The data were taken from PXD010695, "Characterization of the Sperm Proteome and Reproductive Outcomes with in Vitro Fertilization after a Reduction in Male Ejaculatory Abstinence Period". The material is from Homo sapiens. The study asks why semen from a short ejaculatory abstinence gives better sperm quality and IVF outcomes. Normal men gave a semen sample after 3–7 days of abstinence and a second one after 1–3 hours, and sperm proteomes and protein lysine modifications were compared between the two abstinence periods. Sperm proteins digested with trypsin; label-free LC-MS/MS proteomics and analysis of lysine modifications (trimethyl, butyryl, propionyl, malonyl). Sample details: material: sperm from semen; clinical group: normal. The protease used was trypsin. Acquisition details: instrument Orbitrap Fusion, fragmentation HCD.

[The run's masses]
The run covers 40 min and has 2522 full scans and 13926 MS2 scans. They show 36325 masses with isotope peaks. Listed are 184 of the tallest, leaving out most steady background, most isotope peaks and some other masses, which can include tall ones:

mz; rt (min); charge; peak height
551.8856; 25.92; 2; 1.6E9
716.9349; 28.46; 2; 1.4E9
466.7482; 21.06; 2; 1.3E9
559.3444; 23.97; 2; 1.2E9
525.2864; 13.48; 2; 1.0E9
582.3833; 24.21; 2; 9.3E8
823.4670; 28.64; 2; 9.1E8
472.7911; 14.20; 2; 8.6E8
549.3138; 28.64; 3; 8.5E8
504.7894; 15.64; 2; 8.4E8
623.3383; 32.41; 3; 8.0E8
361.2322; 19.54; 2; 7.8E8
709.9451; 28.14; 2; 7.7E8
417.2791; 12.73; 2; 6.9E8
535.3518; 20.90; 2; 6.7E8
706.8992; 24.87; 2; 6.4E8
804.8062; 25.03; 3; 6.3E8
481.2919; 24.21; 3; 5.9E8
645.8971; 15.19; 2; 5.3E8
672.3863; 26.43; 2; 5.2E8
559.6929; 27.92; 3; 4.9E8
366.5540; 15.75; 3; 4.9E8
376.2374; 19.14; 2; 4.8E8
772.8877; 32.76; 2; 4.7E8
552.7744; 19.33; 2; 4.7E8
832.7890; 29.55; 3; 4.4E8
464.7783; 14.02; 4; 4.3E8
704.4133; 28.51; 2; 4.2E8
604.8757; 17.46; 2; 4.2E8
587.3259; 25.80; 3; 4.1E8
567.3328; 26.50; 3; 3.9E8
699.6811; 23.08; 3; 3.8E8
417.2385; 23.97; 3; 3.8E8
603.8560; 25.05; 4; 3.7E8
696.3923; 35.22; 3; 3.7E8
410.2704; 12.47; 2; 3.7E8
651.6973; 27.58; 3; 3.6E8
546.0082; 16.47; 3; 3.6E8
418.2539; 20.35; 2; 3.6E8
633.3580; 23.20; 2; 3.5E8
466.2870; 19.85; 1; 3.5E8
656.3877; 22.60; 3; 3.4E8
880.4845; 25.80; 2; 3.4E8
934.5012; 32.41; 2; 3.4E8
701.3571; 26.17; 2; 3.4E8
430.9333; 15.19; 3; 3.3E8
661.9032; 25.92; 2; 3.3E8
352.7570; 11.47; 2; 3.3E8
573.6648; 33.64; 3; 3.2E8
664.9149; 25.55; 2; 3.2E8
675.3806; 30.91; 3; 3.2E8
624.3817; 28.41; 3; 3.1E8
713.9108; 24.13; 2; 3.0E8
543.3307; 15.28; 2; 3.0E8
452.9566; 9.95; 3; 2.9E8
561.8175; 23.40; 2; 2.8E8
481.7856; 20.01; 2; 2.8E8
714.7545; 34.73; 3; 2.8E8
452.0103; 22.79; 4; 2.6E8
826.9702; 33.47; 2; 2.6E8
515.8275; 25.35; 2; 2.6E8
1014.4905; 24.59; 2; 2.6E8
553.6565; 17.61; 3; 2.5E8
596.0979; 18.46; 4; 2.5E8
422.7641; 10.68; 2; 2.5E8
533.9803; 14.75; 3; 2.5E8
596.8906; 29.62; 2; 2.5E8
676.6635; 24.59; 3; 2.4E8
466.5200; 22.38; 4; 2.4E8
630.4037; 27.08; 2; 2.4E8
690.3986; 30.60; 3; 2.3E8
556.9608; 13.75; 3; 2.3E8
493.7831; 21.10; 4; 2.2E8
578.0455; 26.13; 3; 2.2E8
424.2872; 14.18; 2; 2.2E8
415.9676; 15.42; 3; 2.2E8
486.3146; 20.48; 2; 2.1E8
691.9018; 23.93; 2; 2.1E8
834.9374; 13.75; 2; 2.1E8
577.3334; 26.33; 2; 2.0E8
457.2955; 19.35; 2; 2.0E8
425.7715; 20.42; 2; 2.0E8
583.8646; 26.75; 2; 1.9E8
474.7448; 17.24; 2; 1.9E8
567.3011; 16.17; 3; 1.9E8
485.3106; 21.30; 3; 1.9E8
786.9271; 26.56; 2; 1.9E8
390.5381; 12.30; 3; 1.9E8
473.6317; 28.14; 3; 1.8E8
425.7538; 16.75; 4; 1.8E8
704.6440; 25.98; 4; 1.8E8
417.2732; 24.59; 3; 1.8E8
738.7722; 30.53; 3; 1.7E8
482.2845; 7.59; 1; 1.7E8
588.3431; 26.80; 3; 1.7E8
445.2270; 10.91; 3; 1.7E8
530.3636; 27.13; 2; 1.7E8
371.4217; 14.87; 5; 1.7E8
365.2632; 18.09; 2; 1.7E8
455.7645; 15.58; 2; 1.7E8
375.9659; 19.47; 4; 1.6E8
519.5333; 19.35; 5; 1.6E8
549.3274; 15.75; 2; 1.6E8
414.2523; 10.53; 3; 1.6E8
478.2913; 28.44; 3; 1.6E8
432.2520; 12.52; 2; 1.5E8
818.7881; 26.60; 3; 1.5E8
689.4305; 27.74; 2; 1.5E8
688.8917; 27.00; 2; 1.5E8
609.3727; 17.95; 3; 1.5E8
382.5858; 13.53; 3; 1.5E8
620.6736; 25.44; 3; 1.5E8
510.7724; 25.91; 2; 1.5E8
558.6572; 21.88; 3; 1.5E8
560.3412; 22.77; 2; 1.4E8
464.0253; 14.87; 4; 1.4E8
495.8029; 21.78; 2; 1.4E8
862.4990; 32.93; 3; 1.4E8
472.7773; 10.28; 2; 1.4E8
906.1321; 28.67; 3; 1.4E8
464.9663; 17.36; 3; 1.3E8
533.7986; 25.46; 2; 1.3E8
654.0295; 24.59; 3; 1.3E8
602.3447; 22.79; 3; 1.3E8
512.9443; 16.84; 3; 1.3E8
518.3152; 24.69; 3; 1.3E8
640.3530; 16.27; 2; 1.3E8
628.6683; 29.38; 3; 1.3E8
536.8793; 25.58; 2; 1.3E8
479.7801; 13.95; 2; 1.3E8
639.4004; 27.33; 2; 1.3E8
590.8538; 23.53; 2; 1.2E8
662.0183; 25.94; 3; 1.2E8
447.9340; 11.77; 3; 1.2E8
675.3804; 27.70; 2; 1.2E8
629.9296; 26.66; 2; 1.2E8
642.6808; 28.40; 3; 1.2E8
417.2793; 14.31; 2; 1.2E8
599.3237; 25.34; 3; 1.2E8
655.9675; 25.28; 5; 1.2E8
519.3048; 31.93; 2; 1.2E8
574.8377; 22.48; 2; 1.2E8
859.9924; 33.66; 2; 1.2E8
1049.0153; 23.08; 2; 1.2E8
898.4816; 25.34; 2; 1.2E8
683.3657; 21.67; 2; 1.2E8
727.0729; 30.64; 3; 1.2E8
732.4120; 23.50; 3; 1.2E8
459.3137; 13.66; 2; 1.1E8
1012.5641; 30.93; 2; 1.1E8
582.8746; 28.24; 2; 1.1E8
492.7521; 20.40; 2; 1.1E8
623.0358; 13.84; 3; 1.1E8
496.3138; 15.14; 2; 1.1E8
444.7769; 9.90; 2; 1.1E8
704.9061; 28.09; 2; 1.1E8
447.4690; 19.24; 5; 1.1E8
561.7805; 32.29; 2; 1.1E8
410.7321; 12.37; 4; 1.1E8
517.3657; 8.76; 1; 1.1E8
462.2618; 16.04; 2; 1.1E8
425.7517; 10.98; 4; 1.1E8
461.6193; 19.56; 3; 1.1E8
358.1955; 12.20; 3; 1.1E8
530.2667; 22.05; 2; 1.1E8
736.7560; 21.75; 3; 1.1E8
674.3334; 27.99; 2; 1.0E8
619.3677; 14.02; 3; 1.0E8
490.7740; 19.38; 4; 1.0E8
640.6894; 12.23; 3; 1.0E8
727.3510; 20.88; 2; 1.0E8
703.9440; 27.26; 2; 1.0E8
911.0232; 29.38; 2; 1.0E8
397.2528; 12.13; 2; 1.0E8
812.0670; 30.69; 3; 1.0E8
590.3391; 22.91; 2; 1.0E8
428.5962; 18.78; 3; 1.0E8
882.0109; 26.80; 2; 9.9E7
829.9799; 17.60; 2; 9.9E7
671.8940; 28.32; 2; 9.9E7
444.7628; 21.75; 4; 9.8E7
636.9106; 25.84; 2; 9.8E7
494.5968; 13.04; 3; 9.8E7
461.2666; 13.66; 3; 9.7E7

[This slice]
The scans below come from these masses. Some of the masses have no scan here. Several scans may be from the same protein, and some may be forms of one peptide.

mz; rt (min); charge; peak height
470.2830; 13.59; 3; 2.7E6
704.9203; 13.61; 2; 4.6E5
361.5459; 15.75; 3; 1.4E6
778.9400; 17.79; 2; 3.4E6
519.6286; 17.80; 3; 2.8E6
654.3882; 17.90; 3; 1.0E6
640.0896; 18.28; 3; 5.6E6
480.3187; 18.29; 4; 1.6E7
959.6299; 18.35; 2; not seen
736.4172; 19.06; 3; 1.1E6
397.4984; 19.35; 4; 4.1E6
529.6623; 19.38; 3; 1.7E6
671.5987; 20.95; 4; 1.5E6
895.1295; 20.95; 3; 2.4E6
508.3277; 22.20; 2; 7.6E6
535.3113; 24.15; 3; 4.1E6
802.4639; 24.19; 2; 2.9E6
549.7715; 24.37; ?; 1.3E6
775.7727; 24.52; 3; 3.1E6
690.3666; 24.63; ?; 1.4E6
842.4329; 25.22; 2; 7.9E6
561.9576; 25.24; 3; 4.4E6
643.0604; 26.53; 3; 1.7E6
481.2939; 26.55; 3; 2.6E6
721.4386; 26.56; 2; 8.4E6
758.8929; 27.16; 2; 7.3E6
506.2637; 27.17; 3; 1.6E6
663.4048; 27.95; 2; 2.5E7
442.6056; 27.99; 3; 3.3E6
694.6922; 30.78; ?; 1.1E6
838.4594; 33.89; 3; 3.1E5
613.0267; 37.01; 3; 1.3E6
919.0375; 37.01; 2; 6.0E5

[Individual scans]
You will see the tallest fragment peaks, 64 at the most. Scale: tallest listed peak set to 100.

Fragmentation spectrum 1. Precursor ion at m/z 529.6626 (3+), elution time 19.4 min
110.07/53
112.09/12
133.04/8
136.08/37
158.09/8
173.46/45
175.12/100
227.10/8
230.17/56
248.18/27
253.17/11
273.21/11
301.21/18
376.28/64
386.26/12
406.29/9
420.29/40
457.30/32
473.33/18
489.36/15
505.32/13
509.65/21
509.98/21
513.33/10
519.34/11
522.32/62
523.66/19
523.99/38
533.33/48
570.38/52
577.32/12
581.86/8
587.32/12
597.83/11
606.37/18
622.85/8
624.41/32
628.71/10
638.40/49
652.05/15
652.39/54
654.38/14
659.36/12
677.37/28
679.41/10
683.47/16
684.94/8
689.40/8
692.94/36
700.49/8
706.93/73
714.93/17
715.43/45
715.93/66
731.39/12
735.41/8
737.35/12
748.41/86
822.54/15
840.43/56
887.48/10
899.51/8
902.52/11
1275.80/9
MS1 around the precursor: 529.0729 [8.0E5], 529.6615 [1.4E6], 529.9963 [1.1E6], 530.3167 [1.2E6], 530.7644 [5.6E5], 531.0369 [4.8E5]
Candidate: [TMT6plex]-GVALLRPEPLHR (confidence 99%)
Marked peaks:
* 175.12 = y1
* 522.32 = y4
* 748.41 = y6
* 386.26 = b2
* 457.30 = b3
* 570.38 = b4
* 683.47 = b5
* 420.29 = b6^2
* 533.33 = b8^2
* 581.86 = b9^2
* 1275.80 = b10
* 638.40 = b10^2
* 706.93 = b11^2
* 158.09 = y1-NH3
* 887.48 = y7-NH3
* 822.54 = b6-NH3
* 523.66 = precursor-H2O^3
* 523.99 = precursor-NH3^3
* 227.10 = internal PE
* 110.07 = Imm-H
* 112.09 = Imm-R-NH3
* 230.17 = tag ion

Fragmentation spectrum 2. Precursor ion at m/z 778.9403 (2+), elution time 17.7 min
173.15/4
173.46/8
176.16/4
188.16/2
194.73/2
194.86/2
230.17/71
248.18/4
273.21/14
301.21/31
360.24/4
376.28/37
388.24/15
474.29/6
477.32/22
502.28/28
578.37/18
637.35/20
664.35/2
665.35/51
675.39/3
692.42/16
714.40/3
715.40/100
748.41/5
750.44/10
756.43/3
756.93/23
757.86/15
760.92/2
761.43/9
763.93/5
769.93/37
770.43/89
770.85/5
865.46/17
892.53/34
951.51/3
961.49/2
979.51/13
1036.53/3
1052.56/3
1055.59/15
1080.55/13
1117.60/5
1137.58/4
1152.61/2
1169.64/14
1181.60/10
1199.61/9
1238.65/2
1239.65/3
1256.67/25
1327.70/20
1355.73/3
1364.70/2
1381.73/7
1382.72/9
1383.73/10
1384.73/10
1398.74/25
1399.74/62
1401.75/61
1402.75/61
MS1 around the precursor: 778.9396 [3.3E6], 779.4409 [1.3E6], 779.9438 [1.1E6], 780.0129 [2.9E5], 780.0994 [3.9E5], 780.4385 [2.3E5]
Candidate: [TMT6plex]-ASNYISNTTK[TMT6plex] (confidence 99%)
Marked peaks:
* 376.28 = y1
* 477.32 = y2
* 578.37 = y3
* 692.42 = y4
* 892.53 = y6
* 1055.59 = y7
* 1169.64 = y8
* 1256.67 = y9
* 301.21 = b1
* 388.24 = b2
* 502.28 = b3
* 665.35 = b4
* 865.46 = b6
* 979.51 = b7
* 1080.55 = b8
* 1181.60 = b9
* 675.39 = y4-NH3
* 1152.61 = y8-NH3
* 1238.65 = y9-H2O
* 1239.65 = y9-NH3
* 961.49 = b7-H2O
* 273.21 = a1
* 360.24 = a2
* 474.29 = a3
* 637.35 = a4
* 951.51 = a7
* 1052.56 = a8
* 769.93 = precursor-H2O^2
* 770.43 = precursor-NH3^2
* 230.17 = tag ion

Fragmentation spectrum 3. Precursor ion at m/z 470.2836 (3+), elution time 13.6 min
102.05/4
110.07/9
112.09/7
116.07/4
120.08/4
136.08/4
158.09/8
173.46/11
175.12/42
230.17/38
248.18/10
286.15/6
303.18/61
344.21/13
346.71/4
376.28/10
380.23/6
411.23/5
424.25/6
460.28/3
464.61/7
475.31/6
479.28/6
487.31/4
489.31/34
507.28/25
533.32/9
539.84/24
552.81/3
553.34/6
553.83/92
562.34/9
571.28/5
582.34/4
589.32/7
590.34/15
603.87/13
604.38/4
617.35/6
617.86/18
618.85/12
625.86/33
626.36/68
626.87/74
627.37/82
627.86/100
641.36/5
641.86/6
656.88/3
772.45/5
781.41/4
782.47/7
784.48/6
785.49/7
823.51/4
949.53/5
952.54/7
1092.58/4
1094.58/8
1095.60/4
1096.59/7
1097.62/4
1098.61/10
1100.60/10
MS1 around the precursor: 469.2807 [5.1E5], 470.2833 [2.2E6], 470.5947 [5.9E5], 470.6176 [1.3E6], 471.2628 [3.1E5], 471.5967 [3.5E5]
Candidate: [TMT6plex]-NYIK[TMT6plex]EQR (confidence 99%)
Marked peaks:
* 175.12 = y1
* 303.18 = y2
* 533.32 = y6^2
* 344.21 = b1
* 507.28 = b2
* 489.31 = b4^2
* 553.83 = b5^2
* 617.86 = b6^2
* 158.09 = y1-NH3
* 286.15 = y2-NH3
* 772.45 = y4-NH3
* 479.28 = a2
* 464.61 = precursor-NH3^3
* 102.05 = Imm-E
* 112.09 = Imm-R-NH3
* 136.08 = Imm-Y
* 230.17 = tag ion

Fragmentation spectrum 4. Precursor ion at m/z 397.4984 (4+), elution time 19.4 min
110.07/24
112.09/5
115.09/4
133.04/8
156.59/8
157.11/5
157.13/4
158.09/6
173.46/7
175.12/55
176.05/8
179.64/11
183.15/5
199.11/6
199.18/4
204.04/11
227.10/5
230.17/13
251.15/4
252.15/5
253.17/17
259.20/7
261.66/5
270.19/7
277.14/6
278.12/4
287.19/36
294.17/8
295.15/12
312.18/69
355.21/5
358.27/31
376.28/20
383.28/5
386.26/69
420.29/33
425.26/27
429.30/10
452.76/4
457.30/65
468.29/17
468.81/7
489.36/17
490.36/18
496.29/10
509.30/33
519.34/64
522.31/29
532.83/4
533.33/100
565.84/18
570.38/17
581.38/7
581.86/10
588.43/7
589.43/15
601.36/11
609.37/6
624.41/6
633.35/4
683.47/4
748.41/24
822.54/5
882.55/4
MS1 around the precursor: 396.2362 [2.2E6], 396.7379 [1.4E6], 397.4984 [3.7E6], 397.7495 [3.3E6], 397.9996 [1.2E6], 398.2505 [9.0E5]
The same neutral mass as scan 1, at another charge and at about the same time. The peaks in common include that scan's b4, b5, b6^2, b8^2, b9^2, y1, y4 and y6.
Candidate: [TMT6plex]-GVALLRPEPLHR (confidence 99%)
Marked peaks:
* 175.12 = y1
* 312.18 = y2
* 156.59 = y2^2
* 425.26 = y3
* 522.31 = y4
* 261.66 = y4^2
* 748.41 = y6
* 452.76 = y7^2
* 509.30 = y8^2
* 565.84 = y9^2
* 601.36 = y10^2
* 287.19 = b1
* 386.26 = b2
* 457.30 = b3
* 570.38 = b4
* 683.47 = b5
* 420.29 = b6^2
* 468.81 = b7^2
* 533.33 = b8^2
* 581.86 = b9^2
* 157.11 = y1-H2O
* 158.09 = y1-NH3
* 294.17 = y2-H2O
* 295.15 = y2-NH3
* 633.35 = y5-H2O
* 822.54 = b6-NH3
* 259.20 = a1
* 358.27 = a2
* 429.30 = a3
* 199.11 = internal PE-CO
* 227.10 = internal PE
* 251.15 = internal LH
* 270.19 = internal LR
* 383.28 = internal LLR
* 496.29 = internal LRPE
* 110.07 = Imm-H
* 112.09 = Imm-R-NH3
* 230.17 = tag ion

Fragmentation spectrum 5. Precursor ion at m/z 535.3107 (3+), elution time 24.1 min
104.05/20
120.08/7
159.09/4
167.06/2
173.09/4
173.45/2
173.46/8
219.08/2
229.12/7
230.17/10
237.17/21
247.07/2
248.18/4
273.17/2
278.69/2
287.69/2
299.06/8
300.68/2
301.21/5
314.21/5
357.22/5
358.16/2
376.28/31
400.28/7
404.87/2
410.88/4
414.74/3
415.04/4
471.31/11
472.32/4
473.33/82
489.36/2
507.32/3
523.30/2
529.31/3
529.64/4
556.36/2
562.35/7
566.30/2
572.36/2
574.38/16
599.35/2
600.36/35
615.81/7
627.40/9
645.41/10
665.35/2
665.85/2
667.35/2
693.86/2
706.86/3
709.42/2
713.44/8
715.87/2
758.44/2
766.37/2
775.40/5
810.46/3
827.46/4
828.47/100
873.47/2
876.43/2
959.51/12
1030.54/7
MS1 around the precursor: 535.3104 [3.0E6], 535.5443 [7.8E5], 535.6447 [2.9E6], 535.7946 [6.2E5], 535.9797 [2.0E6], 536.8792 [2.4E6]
Candidate: [TMT6plex]-AVAELDMATPK[TMT6plex] (confidence 99%)
Marked peaks:
* 376.28 = y1
* 473.33 = y2
* 237.17 = y2^2
* 574.38 = y3
* 287.69 = y3^2
* 645.41 = y4
* 301.21 = b1
* 400.28 = b2
* 471.31 = b3
* 600.36 = b4
* 713.44 = b5
* 828.47 = b6
* 959.51 = b7
* 1030.54 = b8
* 556.36 = y3-H2O
* 278.69 = y3-H2O^2
* 627.40 = y4-H2O
* 314.21 = y4-H2O^2
* 758.44 = y5-H2O
* 873.47 = y6-H2O
* 810.46 = b6-H2O
* 572.36 = a4
* 529.31 = precursor-H2O^3
* 529.64 = precursor-NH3^3
* 173.09 = internal AT
* 219.08 = internal DM-CO
* 229.12 = internal LD
* 247.07 = internal DM
* 358.16 = internal ELD
* 104.05 = Imm-M
* 230.17 = tag ion

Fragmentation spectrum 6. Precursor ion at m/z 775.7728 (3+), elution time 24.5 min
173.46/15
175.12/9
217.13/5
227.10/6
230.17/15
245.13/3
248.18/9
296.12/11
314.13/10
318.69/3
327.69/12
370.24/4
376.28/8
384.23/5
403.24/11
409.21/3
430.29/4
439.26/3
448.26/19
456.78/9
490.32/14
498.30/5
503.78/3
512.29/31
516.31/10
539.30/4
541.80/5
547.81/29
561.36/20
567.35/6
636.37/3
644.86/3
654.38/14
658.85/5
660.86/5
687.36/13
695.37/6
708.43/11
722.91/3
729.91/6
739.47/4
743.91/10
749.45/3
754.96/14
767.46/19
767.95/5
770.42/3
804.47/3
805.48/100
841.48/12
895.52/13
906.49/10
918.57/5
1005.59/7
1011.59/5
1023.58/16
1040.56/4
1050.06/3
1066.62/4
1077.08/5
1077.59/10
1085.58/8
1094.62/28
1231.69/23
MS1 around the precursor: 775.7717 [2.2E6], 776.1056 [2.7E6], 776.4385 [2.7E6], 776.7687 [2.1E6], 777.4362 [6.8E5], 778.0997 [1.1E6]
Candidate: [TMT6plex]-LSHSIQQAPESLPFANK[TMT6plex] (confidence 99%)
Marked peaks:
* 376.28 = y1
* 490.32 = y2
* 561.36 = y3
* 708.43 = y4
* 805.48 = y5
* 403.24 = y5^2
* 918.57 = y6
* 1005.59 = y7
* 1231.69 = y9
* 430.29 = b2
* 567.35 = b3
* 654.38 = b4
* 327.69 = b4^2
* 767.46 = b5
* 384.23 = b5^2
* 895.52 = b6
* 448.26 = b6^2
* 1023.58 = b7
* 512.29 = b7^2
* 1094.62 = b8
* 547.81 = b8^2
* 660.86 = b10^2
* 636.37 = b4-H2O
* 318.69 = b4-H2O^2
* 749.45 = b5-H2O
* 439.26 = b6-H2O^2
* 503.78 = b7-NH3^2
* 1077.59 = b8-NH3
* 539.30 = b8-NH3^2
* 695.37 = b11-H2O^2
* 739.47 = a5
* 1066.62 = a8
* 217.13 = internal PF-CO
* 227.10 = internal PE
* 245.13 = internal PF
* 296.12 = internal PES-H2O
* 314.13 = internal PES
* 230.17 = tag ion

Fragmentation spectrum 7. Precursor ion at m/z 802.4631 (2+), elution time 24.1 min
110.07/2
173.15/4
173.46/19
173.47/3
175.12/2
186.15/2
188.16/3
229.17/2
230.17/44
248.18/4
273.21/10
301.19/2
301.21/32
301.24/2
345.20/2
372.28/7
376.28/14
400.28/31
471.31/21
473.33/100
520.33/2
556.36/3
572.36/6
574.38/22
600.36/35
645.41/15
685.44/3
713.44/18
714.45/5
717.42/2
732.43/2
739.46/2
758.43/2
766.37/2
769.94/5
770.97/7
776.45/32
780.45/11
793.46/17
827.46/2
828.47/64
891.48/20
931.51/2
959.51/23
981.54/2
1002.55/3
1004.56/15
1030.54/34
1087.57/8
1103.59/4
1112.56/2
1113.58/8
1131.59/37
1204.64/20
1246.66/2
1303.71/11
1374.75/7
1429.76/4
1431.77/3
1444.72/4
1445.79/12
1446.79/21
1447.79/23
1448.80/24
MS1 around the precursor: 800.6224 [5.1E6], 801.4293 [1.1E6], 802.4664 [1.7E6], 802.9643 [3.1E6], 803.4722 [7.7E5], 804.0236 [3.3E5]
Same neutral mass as scan 5, in a different charge state and at about the same time. The peaks in common include that scan's b5, b6, b7, b8, y1, y2, y3 and y4.
Candidate: [TMT6plex]-AVAELDMATPK[TMT6plex] (confidence 99%)
Marked peaks:
* 376.28 = y1
* 473.33 = y2
* 574.38 = y3
* 645.41 = y4
* 776.45 = y5
* 891.48 = y6
* 1004.56 = y7
* 1204.64 = y9
* 1303.71 = y10
* 301.21 = b1
* 400.28 = b2
* 471.31 = b3
* 600.36 = b4
* 713.44 = b5
* 828.47 = b6
* 959.51 = b7
* 1030.54 = b8
* 1131.59 = b9
* 556.36 = y3-H2O
* 1113.58 = b9-H2O
* 273.21 = a1
* 372.28 = a2
* 572.36 = a4
* 685.44 = a5
* 931.51 = a7
* 1002.55 = a8
* 1103.59 = a9
* 793.46 = precursor-H2O^2
* 230.17 = tag ion

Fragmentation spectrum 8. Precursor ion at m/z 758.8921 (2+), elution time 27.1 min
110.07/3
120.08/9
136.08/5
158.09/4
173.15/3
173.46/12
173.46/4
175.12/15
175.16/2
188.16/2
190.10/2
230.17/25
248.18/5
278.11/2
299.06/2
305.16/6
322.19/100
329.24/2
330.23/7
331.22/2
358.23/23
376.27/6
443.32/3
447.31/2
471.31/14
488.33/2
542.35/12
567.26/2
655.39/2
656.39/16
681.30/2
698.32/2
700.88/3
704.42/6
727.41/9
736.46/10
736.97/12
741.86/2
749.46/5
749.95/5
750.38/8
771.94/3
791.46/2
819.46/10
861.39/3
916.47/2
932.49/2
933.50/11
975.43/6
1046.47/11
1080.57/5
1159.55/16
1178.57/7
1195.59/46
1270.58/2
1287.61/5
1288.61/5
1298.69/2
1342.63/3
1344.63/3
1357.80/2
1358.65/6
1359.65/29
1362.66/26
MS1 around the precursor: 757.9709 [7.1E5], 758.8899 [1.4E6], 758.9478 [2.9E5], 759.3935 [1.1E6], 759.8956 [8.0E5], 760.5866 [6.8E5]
Candidate: [TMT6plex]-QLANYNFDFR (confidence 99%)
Marked peaks:
* 175.12 = y1
* 322.19 = y2
* 698.32 = y5
* 861.39 = y6
* 975.43 = y7
* 1046.47 = y8
* 1159.55 = y9
* 358.23 = b1
* 471.31 = b2
* 542.35 = b3
* 656.39 = b4
* 819.46 = b5
* 933.50 = b6
* 1080.57 = b7
* 1195.59 = b8
* 158.09 = y1-NH3
* 305.16 = y2-NH3
* 567.26 = y4-NH3
* 681.30 = y5-NH3
* 916.47 = b6-NH3
* 1178.57 = b8-NH3
* 330.23 = a1
* 443.32 = a2
* 791.46 = a5
* 750.38 = precursor-NH3^2
* 278.11 = internal NY
* 120.08 = Imm-F
* 136.08 = Imm-Y
* 230.17 = tag ion

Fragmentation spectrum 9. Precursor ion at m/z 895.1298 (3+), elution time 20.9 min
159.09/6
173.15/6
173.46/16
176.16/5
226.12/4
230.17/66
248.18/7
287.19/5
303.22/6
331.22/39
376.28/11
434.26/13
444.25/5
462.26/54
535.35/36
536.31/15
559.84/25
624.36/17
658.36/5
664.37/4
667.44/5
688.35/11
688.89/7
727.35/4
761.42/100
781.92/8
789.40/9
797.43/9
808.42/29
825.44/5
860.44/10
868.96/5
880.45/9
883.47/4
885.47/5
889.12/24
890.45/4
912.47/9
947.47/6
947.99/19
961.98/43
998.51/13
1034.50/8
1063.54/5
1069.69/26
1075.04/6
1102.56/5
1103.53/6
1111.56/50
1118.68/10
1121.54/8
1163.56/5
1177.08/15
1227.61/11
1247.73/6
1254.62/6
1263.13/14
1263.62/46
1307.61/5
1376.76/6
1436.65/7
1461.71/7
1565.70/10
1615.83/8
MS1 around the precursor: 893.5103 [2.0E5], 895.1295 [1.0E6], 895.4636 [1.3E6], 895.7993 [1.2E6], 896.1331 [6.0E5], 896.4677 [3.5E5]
Candidate: [TMT6plex]-TMPETASSSWEEK[TMT6plex]PQC[Carbamidomethyl]K[TMT6plex] (confidence 99%)
Marked peaks:
* 376.28 = y1
* 536.31 = y2
* 664.37 = y3
* 761.42 = y4
* 1118.68 = y5
* 559.84 = y5^2
* 624.36 = y6^2
* 1376.76 = y7
* 688.89 = y7^2
* 781.92 = y8^2
* 825.44 = y9^2
* 868.96 = y10^2
* 912.47 = y11^2
* 947.99 = y12^2
* 998.51 = y13^2
* 1111.56 = y15^2
* 1177.08 = y16^2
* 331.22 = b1
* 462.26 = b2
* 688.35 = b4
* 789.40 = b5
* 860.44 = b6
* 947.47 = b7
* 1034.50 = b8
* 1121.54 = b9
* 1307.61 = b10
* 1436.65 = b11
* 1565.70 = b12
* 961.98 = b13^2
* 1102.56 = y15-H2O^2
* 444.25 = b2-H2O
* 1103.53 = b9-H2O
* 303.22 = a1
* 434.26 = a2
* 889.12 = precursor-H2O^3
* 226.12 = internal PQ
* 159.09 = Imm-W
* 230.17 = tag ion

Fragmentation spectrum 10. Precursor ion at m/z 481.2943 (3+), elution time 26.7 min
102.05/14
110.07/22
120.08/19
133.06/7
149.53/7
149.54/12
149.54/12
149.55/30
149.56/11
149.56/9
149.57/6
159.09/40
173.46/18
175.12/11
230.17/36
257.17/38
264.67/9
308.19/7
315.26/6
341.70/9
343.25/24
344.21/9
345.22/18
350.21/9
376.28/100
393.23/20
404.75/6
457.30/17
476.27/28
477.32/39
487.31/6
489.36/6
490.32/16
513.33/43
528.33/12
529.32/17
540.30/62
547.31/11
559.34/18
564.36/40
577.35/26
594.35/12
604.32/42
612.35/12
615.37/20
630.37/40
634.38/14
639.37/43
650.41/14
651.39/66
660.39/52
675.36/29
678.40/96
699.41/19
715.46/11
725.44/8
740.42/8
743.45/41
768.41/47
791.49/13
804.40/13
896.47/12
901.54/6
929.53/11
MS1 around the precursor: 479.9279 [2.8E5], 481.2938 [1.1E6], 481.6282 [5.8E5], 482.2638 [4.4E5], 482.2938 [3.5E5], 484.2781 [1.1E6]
Candidate: [TMT6plex]-IFSTISSTK[TMT6plex] (confidence 99%)
Marked peaks:
* 376.28 = y1
* 477.32 = y2
* 564.36 = y3
* 651.39 = y4
* 343.25 = b1
* 490.32 = b2
* 577.35 = b3
* 678.40 = b4
* 791.49 = b5
* 559.34 = b3-H2O
* 660.39 = b4-H2O
* 315.26 = a1
* 650.41 = a4
* 120.08 = Imm-F
* 230.17 = tag ion
Looks chimeric with: [TMT6plex]-YFVEAGAMAVR (3+), giving y1 175.12, y3 345.22, y4 476.27, b2 540.30, y6 604.32, b3 639.37, y7 675.36, b4 768.41, y8 804.40, b6 896.47

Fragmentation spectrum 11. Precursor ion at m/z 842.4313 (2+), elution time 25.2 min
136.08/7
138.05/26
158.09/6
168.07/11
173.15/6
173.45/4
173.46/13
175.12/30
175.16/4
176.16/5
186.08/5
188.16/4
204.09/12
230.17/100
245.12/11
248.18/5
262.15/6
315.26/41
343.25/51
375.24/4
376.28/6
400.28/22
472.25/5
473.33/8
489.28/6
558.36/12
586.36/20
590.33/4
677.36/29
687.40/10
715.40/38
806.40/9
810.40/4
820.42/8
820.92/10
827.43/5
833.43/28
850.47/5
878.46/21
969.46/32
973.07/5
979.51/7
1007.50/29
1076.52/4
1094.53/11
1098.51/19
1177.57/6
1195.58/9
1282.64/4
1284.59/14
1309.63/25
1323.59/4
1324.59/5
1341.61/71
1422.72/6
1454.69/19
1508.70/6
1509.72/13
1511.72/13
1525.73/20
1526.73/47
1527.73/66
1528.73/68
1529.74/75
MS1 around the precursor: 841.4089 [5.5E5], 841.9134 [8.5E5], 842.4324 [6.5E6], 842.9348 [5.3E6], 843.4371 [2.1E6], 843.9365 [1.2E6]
Candidate: [TMT6plex]-IGWEYESTNISR (confidence 99%)
Marked peaks:
* 175.12 = y1
* 262.15 = y2
* 375.24 = y3
* 489.28 = y4
* 590.33 = y5
* 677.36 = y6
* 806.40 = y7
* 969.46 = y8
* 1098.51 = y9
* 1284.59 = y10
* 1341.61 = y11
* 343.25 = b1
* 400.28 = b2
* 586.36 = b3
* 715.40 = b4
* 878.46 = b5
* 1007.50 = b6
* 1094.53 = b7
* 1195.58 = b8
* 1309.63 = b9
* 1422.72 = b10
* 158.09 = y1-NH3
* 245.12 = y2-NH3
* 472.25 = y4-NH3
* 1323.59 = y11-H2O
* 1324.59 = y11-NH3
* 1076.52 = b7-H2O
* 1177.57 = b8-H2O
* 315.26 = a1
* 558.36 = a3
* 687.40 = a4
* 850.47 = a5
* 979.51 = a6
* 833.43 = precursor-H2O^2
* 136.08 = Imm-Y
* 230.17 = tag ion

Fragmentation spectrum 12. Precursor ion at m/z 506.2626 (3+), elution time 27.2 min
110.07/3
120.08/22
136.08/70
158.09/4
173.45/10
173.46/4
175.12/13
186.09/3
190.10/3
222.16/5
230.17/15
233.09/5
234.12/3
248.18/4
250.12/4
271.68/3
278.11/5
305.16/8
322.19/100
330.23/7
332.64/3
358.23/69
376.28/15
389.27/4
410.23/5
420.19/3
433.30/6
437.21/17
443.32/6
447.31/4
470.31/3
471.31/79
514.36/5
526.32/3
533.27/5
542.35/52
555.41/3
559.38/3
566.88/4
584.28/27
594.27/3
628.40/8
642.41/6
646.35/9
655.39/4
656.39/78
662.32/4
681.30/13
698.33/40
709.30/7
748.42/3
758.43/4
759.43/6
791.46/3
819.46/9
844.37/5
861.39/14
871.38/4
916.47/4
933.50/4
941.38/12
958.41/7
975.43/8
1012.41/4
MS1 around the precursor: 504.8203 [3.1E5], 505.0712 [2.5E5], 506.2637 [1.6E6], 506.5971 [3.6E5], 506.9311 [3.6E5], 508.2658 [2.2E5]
Same neutral mass as scan 8, in a different charge state and at about the same time. Shared peaks include scan 8's b4, b5, b6, y1, y2, y5, y6 and y7.
Candidate: [TMT6plex]-QLANYNFDFR (confidence 99%)
Marked peaks:
* 175.12 = y1
* 322.19 = y2
* 437.21 = y3
* 584.28 = y4
* 698.33 = y5
* 861.39 = y6
* 975.43 = y7
* 358.23 = b1
* 471.31 = b2
* 542.35 = b3
* 656.39 = b4
* 819.46 = b5
* 933.50 = b6
* 158.09 = y1-NH3
* 305.16 = y2-NH3
* 420.19 = y3-NH3
* 681.30 = y5-NH3
* 844.37 = y6-NH3
* 958.41 = y7-NH3
* 916.47 = b6-NH3
* 330.23 = a1
* 443.32 = a2
* 514.36 = a3
* 628.40 = a4
* 791.46 = a5
* 186.09 = internal AN
* 250.12 = internal NY-CO
* 278.11 = internal NY
* 120.08 = Imm-F
* 136.08 = Imm-Y
* 230.17 = tag ion

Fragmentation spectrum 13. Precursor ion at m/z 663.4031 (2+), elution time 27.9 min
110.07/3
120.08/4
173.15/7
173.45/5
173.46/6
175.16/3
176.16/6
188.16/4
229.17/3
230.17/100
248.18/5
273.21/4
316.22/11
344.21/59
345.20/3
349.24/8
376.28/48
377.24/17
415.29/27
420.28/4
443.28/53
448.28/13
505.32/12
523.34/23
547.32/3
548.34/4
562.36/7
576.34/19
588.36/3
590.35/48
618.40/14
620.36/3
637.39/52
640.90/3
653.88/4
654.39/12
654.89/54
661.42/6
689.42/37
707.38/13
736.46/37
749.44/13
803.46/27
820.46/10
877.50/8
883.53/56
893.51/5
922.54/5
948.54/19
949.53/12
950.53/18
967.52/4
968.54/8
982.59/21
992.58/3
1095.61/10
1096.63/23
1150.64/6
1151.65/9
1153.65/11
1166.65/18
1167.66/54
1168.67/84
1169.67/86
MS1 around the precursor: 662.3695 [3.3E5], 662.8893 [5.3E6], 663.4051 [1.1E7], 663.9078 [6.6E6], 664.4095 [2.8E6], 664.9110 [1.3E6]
Candidate: [TMT6plex]-NVFVNFK[TMT6plex] (confidence 99%)
Marked peaks:
* 376.28 = y1
* 523.34 = y2
* 637.39 = y3
* 736.46 = y4
* 883.53 = y5
* 982.59 = y6
* 344.21 = b1
* 443.28 = b2
* 590.35 = b3
* 689.42 = b4
* 803.46 = b5
* 950.53 = b6
* 620.36 = y3-NH3
* 316.22 = a1
* 415.29 = a2
* 562.36 = a3
* 661.42 = a4
* 922.54 = a6
* 654.89 = precursor-NH3^2
* 120.08 = Imm-F
* 230.17 = tag ion
Looks chimeric with: [TMT6plex]-FAQMLEK[TMT6plex] (2+), giving b2 448.28, y2 505.32, b3 576.34, y3 618.40, b4 707.38, y4 749.44, b5 820.46, y5 877.50, y6 948.54

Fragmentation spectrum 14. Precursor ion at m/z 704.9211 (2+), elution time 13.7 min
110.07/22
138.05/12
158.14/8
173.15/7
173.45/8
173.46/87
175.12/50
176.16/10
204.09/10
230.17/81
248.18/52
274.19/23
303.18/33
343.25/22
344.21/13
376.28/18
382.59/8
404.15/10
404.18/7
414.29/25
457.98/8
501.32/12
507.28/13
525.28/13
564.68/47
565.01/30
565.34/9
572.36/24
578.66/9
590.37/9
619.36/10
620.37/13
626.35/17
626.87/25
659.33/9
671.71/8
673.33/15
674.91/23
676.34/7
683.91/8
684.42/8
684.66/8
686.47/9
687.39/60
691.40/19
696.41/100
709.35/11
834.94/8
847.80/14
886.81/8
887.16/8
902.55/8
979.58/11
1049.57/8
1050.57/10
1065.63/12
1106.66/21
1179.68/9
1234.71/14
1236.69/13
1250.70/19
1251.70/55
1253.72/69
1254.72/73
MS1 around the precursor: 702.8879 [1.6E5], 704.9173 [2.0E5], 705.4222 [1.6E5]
The same neutral mass as scan 3, in a different charge state and at about the same time. Recurring here: that scan's b1, b2, y1 and y2.
Candidate: [TMT6plex]-NYIK[TMT6plex]EQR (confidence 90%)
Marked peaks:
* 175.12 = y1
* 303.18 = y2
* 902.55 = y5
* 1065.63 = y6
* 344.21 = b1
* 507.28 = b2
* 620.37 = b3
* 1106.66 = b5
* 1234.71 = b6
* 696.41 = precursor-NH3^2
* 230.17 = tag ion

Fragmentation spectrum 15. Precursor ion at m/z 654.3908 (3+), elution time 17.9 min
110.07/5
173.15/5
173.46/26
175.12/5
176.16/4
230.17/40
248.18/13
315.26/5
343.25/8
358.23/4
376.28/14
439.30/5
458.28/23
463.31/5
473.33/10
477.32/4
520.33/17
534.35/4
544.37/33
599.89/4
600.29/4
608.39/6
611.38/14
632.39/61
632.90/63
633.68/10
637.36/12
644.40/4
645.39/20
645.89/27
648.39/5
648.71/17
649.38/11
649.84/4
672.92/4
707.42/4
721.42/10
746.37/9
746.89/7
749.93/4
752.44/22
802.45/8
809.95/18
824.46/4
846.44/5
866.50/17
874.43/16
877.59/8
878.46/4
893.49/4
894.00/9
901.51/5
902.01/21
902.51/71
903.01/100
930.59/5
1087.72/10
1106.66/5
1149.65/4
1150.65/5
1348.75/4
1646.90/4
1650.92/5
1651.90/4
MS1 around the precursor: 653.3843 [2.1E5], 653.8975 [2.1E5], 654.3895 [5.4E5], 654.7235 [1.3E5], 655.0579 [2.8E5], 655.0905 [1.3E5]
Candidate: [TMT6plex]-IDC[Carbamidomethyl]QQPLK[TMT6plex]GSK[TMT6plex] (confidence 99%)
Marked peaks:
* 376.28 = y1
* 463.31 = y2
* 520.33 = y3
* 877.59 = y4
* 439.30 = y4^2
* 1087.72 = y6
* 544.37 = y6^2
* 608.39 = y7^2
* 752.44 = y9^2
* 809.95 = y10^2
* 343.25 = b1
* 458.28 = b2
* 746.37 = b4
* 874.43 = b5
* 721.42 = b8^2
* 749.93 = b9^2
* 599.89 = y7-NH3^2
* 315.26 = a1
* 846.44 = a5
* 648.39 = precursor-H2O^3
* 648.71 = precursor-NH3^3
* 230.17 = tag ion

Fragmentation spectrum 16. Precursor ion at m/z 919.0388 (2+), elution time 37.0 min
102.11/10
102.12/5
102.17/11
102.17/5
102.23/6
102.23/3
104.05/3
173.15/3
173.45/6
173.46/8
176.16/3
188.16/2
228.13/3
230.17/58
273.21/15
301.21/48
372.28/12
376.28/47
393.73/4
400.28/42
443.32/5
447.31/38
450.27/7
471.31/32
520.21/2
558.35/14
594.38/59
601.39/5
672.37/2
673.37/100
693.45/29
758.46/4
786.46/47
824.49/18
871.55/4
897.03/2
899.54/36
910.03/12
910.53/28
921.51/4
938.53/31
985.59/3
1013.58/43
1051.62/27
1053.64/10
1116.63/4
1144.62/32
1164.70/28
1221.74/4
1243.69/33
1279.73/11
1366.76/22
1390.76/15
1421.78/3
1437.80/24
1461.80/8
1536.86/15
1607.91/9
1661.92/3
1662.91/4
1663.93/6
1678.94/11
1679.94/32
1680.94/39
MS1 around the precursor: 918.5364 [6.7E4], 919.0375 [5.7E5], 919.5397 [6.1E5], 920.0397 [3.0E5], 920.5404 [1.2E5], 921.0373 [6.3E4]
Candidate: [TMT6plex]-AVASDILNMVFAK[TMT6plex] (confidence 99%)
Marked peaks:
* 376.28 = y1
* 447.31 = y2
* 594.38 = y3
* 693.45 = y4
* 824.49 = y5
* 938.53 = y6
* 1051.62 = y7
* 1164.70 = y8
* 1279.73 = y9
* 1366.76 = y10
* 1437.80 = y11
* 1536.86 = y12
* 301.21 = b1
* 400.28 = b2
* 471.31 = b3
* 558.35 = b4
* 673.37 = b5
* 786.46 = b6
* 899.54 = b7
* 1013.58 = b8
* 1144.62 = b9
* 1243.69 = b10
* 1390.76 = b11
* 1461.80 = b12
* 921.51 = y6-NH3
* 273.21 = a1
* 372.28 = a2
* 443.32 = a3
* 758.46 = a6
* 871.55 = a7
* 985.59 = a8
* 1116.63 = a9
* 910.03 = precursor-H2O^2
* 910.53 = precursor-NH3^2
* 228.13 = internal LN
* 104.05 = Imm-M
* 230.17 = tag ion

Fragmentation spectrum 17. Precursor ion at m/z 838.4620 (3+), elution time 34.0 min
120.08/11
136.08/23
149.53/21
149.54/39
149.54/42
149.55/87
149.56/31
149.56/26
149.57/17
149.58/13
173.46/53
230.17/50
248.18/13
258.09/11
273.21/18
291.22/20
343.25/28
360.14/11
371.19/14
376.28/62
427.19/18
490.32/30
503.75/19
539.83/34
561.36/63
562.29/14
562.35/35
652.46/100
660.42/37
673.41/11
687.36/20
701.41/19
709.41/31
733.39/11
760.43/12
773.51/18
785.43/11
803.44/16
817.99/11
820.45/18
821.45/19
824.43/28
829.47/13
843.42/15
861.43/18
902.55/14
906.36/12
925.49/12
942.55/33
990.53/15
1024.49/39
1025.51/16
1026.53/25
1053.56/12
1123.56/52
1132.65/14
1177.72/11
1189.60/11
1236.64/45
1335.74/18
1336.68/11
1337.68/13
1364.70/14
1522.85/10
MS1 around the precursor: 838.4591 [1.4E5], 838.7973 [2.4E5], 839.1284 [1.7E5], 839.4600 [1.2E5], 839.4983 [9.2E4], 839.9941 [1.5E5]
Candidate: [TMT6plex]-LPVIPGSNAVFYTTN[Deamidated]FGEK[TMT6plex] (confidence 99%)
Marked peaks:
* 376.28 = y1
* 562.35 = y3
* 709.41 = y4
* 824.43 = y5
* 925.49 = y6
* 1026.53 = y7
* 1189.60 = y8
* 1336.68 = y9
* 343.25 = b1
* 652.46 = b4
* 1177.72 = b10
* 427.19 = internal PGSNA
* 120.08 = Imm-F
* 136.08 = Imm-Y
* 230.17 = tag ion
* 1337.68 = y9 iso1

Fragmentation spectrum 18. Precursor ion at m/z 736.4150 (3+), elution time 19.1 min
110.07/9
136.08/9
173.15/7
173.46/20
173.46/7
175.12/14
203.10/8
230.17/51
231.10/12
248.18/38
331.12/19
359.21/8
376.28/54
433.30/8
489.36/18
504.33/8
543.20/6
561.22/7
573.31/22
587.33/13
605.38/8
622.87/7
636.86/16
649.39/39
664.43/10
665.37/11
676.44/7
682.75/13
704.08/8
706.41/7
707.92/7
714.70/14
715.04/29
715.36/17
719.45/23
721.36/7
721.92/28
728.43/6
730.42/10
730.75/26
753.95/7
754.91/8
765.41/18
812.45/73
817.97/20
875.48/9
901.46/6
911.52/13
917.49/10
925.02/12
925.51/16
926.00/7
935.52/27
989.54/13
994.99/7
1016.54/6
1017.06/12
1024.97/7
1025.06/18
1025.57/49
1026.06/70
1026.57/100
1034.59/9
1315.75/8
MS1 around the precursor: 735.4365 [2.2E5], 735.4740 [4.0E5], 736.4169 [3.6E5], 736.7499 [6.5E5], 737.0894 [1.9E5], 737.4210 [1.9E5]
Candidate: [TMT6plex]-EVDENK[TMT6plex]VGIC[Carbamidomethyl]TQK[TMT6plex] (confidence 99%)
Marked peaks:
* 376.28 = y1
* 504.33 = y2
* 605.38 = y3
* 765.41 = y4
* 935.52 = y6
* 1034.59 = y7
* 817.97 = y10^2
* 875.48 = y11^2
* 925.02 = y12^2
* 359.21 = b1
* 573.31 = b3
* 587.33 = b6^2
* 636.86 = b7^2
* 665.37 = b8^2
* 721.92 = b9^2
* 730.42 = precursor-H2O^3
* 730.75 = precursor-NH3^3
* 230.17 = tag ion

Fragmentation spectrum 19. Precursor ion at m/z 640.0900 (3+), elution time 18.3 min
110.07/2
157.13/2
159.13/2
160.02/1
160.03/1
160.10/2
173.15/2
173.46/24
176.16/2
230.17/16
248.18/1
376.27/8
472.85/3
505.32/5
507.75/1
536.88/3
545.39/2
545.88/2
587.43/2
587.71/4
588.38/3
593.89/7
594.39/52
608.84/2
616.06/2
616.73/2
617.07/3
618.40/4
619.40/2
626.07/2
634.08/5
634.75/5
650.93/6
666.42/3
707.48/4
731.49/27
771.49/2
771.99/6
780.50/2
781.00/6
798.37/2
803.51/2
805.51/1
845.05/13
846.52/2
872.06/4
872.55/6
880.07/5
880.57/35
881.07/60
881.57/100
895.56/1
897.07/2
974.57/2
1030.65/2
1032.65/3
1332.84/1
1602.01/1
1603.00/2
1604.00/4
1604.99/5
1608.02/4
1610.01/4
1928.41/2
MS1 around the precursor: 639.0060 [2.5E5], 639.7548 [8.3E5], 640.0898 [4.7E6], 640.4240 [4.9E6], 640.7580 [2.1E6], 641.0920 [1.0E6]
Candidate: [TMT6plex]-K[TMT6plex]K[TMT6plex]QDLLEK[TMT6plex] (confidence 99%)
Marked peaks:
* 376.27 = y1
* 505.32 = y2
* 618.40 = y3
* 731.49 = y4
* 974.57 = y6
* 666.42 = y7^2
* 587.43 = b1
* 472.85 = b2^2
* 536.88 = b3^2
* 594.39 = b4^2
* 650.93 = b5^2
* 707.48 = b6^2
* 771.99 = b7^2
* 634.08 = precursor-H2O^3
* 230.17 = tag ion

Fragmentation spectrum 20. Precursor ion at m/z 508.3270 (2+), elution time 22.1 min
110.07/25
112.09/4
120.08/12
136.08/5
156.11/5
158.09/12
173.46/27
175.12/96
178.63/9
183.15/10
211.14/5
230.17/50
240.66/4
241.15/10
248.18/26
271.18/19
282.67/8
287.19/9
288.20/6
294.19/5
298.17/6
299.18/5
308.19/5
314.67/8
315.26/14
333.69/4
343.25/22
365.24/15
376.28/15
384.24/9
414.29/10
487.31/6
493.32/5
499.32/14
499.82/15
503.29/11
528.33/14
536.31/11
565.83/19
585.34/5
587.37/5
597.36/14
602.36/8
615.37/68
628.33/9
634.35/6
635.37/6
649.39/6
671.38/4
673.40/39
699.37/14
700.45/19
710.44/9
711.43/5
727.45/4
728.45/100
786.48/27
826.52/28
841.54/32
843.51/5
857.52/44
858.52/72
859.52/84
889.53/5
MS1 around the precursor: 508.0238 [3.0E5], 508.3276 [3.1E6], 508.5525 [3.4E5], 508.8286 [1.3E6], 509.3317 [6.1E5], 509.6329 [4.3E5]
Candidate: [TMT6plex]-LANSLIR (confidence 80%)
Marked peaks:
* 175.12 = y1
* 288.20 = y2
* 602.36 = y5
* 673.40 = y6
* 343.25 = b1
* 414.29 = b2
* 528.33 = b3
* 615.37 = b4
* 728.45 = b5
* 841.54 = b6
* 158.09 = y1-NH3
* 271.18 = y2-NH3
* 585.34 = y5-NH3
* 597.36 = b4-H2O
* 710.44 = b5-H2O
* 315.26 = a1
* 587.37 = a4
* 700.45 = a5
* 499.32 = precursor-H2O^2
* 499.82 = precursor-NH3^2
* 112.09 = Imm-R-NH3
* 230.17 = tag ion

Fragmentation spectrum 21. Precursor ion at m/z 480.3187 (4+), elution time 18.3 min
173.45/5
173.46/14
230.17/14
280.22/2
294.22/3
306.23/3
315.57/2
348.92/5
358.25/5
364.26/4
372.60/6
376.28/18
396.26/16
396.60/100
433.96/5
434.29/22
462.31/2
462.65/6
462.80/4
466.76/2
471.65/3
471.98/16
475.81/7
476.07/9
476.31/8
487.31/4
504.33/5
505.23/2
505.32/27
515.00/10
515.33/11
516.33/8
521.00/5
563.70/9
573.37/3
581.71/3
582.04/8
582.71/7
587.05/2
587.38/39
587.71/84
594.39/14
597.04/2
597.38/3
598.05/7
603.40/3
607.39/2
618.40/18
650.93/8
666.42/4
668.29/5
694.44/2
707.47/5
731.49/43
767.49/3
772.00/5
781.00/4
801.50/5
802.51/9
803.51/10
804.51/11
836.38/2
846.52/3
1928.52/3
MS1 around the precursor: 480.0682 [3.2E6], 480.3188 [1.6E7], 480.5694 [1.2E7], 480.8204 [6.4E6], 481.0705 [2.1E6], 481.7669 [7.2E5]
Same neutral mass as scan 19, at another charge and at about the same time. The peaks in common include scan 19's b5^2, b6^2, b7^2, y1, y2, y3, y4 and y7^2.
Candidate: [TMT6plex]-K[TMT6plex]K[TMT6plex]QDLLEK[TMT6plex] (confidence 99%)
Marked peaks:
* 376.28 = y1
* 505.32 = y2
* 618.40 = y3
* 731.49 = y4
* 846.52 = y5
* 666.42 = y7^2
* 294.22 = b1^2
* 315.57 = b2^3
* 358.25 = b3^3
* 594.39 = b4^2
* 396.60 = b4^3
* 650.93 = b5^2
* 434.29 = b5^3
* 707.47 = b6^2
* 471.98 = b6^3
* 772.00 = b7^2
* 515.00 = b7^3
* 487.31 = y2-H2O
* 475.81 = precursor-H2O^4
* 476.07 = precursor-NH3^4
* 230.17 = tag ion
* 476.31 = precursor-NH3^4 iso1
* 515.33 = b7^3 iso1

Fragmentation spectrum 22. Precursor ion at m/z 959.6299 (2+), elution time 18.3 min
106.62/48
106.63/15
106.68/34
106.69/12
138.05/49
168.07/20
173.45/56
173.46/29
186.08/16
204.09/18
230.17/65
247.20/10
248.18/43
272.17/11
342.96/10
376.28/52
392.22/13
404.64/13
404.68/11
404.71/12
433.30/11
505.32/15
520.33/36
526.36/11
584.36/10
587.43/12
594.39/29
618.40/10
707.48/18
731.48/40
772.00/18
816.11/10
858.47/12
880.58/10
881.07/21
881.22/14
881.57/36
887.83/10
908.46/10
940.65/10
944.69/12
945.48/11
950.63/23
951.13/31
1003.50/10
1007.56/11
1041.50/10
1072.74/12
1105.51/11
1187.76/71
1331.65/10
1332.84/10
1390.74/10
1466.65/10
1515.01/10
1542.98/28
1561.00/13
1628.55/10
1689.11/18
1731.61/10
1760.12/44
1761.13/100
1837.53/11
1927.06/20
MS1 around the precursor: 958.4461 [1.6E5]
The same neutral mass as scan 21, at another charge and at about the same time. The peaks in common include scan 21's b4^2, b6^2, b7^2, y1, y2, y3 and y4.
Candidate: [TMT6plex]-K[TMT6plex]K[TMT6plex]QDLLEK[TMT6plex] (confidence 99%)
Marked peaks:
* 376.28 = y1
* 505.32 = y2
* 618.40 = y3
* 731.48 = y4
* 587.43 = b1
* 944.69 = b2
* 1072.74 = b3
* 1187.76 = b4
* 594.39 = b4^2
* 707.48 = b6^2
* 1542.98 = b7
* 772.00 = b7^2
* 950.63 = precursor-H2O^2
* 951.13 = precursor-NH3^2
* 230.17 = tag ion

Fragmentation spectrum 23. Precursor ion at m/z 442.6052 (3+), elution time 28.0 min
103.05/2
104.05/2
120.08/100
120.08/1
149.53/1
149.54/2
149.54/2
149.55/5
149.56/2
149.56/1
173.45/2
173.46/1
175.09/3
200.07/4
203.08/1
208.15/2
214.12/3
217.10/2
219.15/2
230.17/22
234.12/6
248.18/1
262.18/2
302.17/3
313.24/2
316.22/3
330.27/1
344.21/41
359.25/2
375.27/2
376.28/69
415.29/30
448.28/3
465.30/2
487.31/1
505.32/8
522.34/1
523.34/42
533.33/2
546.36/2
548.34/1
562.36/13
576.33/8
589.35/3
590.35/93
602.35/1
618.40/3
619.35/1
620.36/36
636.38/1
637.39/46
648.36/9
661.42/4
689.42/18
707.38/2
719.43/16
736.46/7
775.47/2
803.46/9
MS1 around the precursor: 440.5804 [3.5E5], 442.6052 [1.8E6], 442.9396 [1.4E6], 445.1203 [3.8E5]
The same neutral mass as scan 13, in a different charge state and at about the same time. Recurring here: that scan's b1, b3, b4, b5, y1, y2, y3 and y4.
Candidate: [TMT6plex]-NVFVNFK[TMT6plex] (confidence 98%)
Marked peaks:
* 376.28 = y1
* 523.34 = y2
* 262.18 = y2^2
* 637.39 = y3
* 736.46 = y4
* 344.21 = b1
* 590.35 = b3
* 689.42 = b4
* 803.46 = b5
* 359.25 = y1-NH3
* 620.36 = y3-NH3
* 719.43 = y4-NH3
* 316.22 = a1
* 415.29 = a2
* 562.36 = a3
* 661.42 = a4
* 775.47 = a5
* 214.12 = internal VN
* 120.08 = Imm-F
* 230.17 = tag ion

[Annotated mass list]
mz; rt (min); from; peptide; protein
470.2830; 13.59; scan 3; [TMT6plex]-NYIK[TMT6plex]EQR; FSIP2
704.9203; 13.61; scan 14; [TMT6plex]-NYIK[TMT6plex]EQR; FSIP2
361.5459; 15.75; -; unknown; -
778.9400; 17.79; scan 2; [TMT6plex]-ASNYISNTTK[TMT6plex]; FSIP2
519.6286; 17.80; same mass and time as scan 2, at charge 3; [TMT6plex]-ASNYISNTTK[TMT6plex]; FSIP2
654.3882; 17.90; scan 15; [TMT6plex]-IDC[Carbamidomethyl]QQPLK[TMT6plex]GSK[TMT6plex]; FSIP2
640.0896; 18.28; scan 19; [TMT6plex]-K[TMT6plex]K[TMT6plex]QDLLEK[TMT6plex]; FSIP2
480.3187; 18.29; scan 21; [TMT6plex]-K[TMT6plex]K[TMT6plex]QDLLEK[TMT6plex]; FSIP2
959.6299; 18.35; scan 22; [TMT6plex]-K[TMT6plex]K[TMT6plex]QDLLEK[TMT6plex]; FSIP2
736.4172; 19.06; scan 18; [TMT6plex]-EVDENK[TMT6plex]VGIC[Carbamidomethyl]TQK[TMT6plex]; FSIP2
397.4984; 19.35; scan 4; [TMT6plex]-GVALLRPEPLHR; ABHD16A
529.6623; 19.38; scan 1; [TMT6plex]-GVALLRPEPLHR; ABHD16A
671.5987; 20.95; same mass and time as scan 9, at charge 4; [TMT6plex]-TMPETASSSWEEK[TMT6plex]PQC[Carbamidomethyl]K[TMT6plex]; FSIP2
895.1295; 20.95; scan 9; [TMT6plex]-TMPETASSSWEEK[TMT6plex]PQC[Carbamidomethyl]K[TMT6plex]; FSIP2
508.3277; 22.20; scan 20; [TMT6plex]-LANSLIR (uncertain); FSIP2, if the peptide is right
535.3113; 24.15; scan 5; [TMT6plex]-AVAELDMATPK[TMT6plex]; FSIP2
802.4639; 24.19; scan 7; [TMT6plex]-AVAELDMATPK[TMT6plex]; FSIP2
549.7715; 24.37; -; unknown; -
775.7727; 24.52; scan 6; [TMT6plex]-LSHSIQQAPESLPFANK[TMT6plex]; FSIP2
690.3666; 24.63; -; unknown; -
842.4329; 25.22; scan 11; [TMT6plex]-IGWEYESTNISR; FSIP2
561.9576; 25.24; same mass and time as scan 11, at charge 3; [TMT6plex]-IGWEYESTNISR; FSIP2
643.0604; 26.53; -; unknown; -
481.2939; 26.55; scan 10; [TMT6plex]-IFSTISSTK[TMT6plex]; FSIP2
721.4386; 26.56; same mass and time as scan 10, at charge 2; [TMT6plex]-IFSTISSTK[TMT6plex]; FSIP2
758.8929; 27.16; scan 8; [TMT6plex]-QLANYNFDFR; ABHD16A
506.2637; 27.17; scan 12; [TMT6plex]-QLANYNFDFR; ABHD16A
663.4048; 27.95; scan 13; [TMT6plex]-NVFVNFK[TMT6plex]; FSIP2
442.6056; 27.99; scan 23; [TMT6plex]-NVFVNFK[TMT6plex]; FSIP2
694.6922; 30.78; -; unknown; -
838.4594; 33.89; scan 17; [TMT6plex]-LPVIPGSNAVFYTTN[Deamidated]FGEK[TMT6plex]; FSIP2
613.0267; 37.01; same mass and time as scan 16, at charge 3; [TMT6plex]-AVASDILNMVFAK[TMT6plex]; FSIP2
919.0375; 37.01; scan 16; [TMT6plex]-AVASDILNMVFAK[TMT6plex]; FSIP2

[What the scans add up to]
- Scans 1, 4, 8 and 12: 2 peptides of Phosphatidylserine lipase ABHD16A (ABHD16A, O95870). These scans cover residues 145-154 and 179-190 of its 558 residues.
- Scans 2, 3, 5, 6, 7, 9, 10, 11, 13, 14, 15, 16, 17, 18, 19, 21, 22 and 23: 13 peptides of Fibrous sheath-interacting protein 2 (FSIP2, Q5CZC0). These scans cover residues 57-75, 154-160, 290-297, 691-697, 1181-1190, 1580-1592, 1617-1628, 2196-2206, 3855-3871, 5519-5531, 6024-6032 and 6748-6775 of its 6907 residues. Scan 20 may belong here too.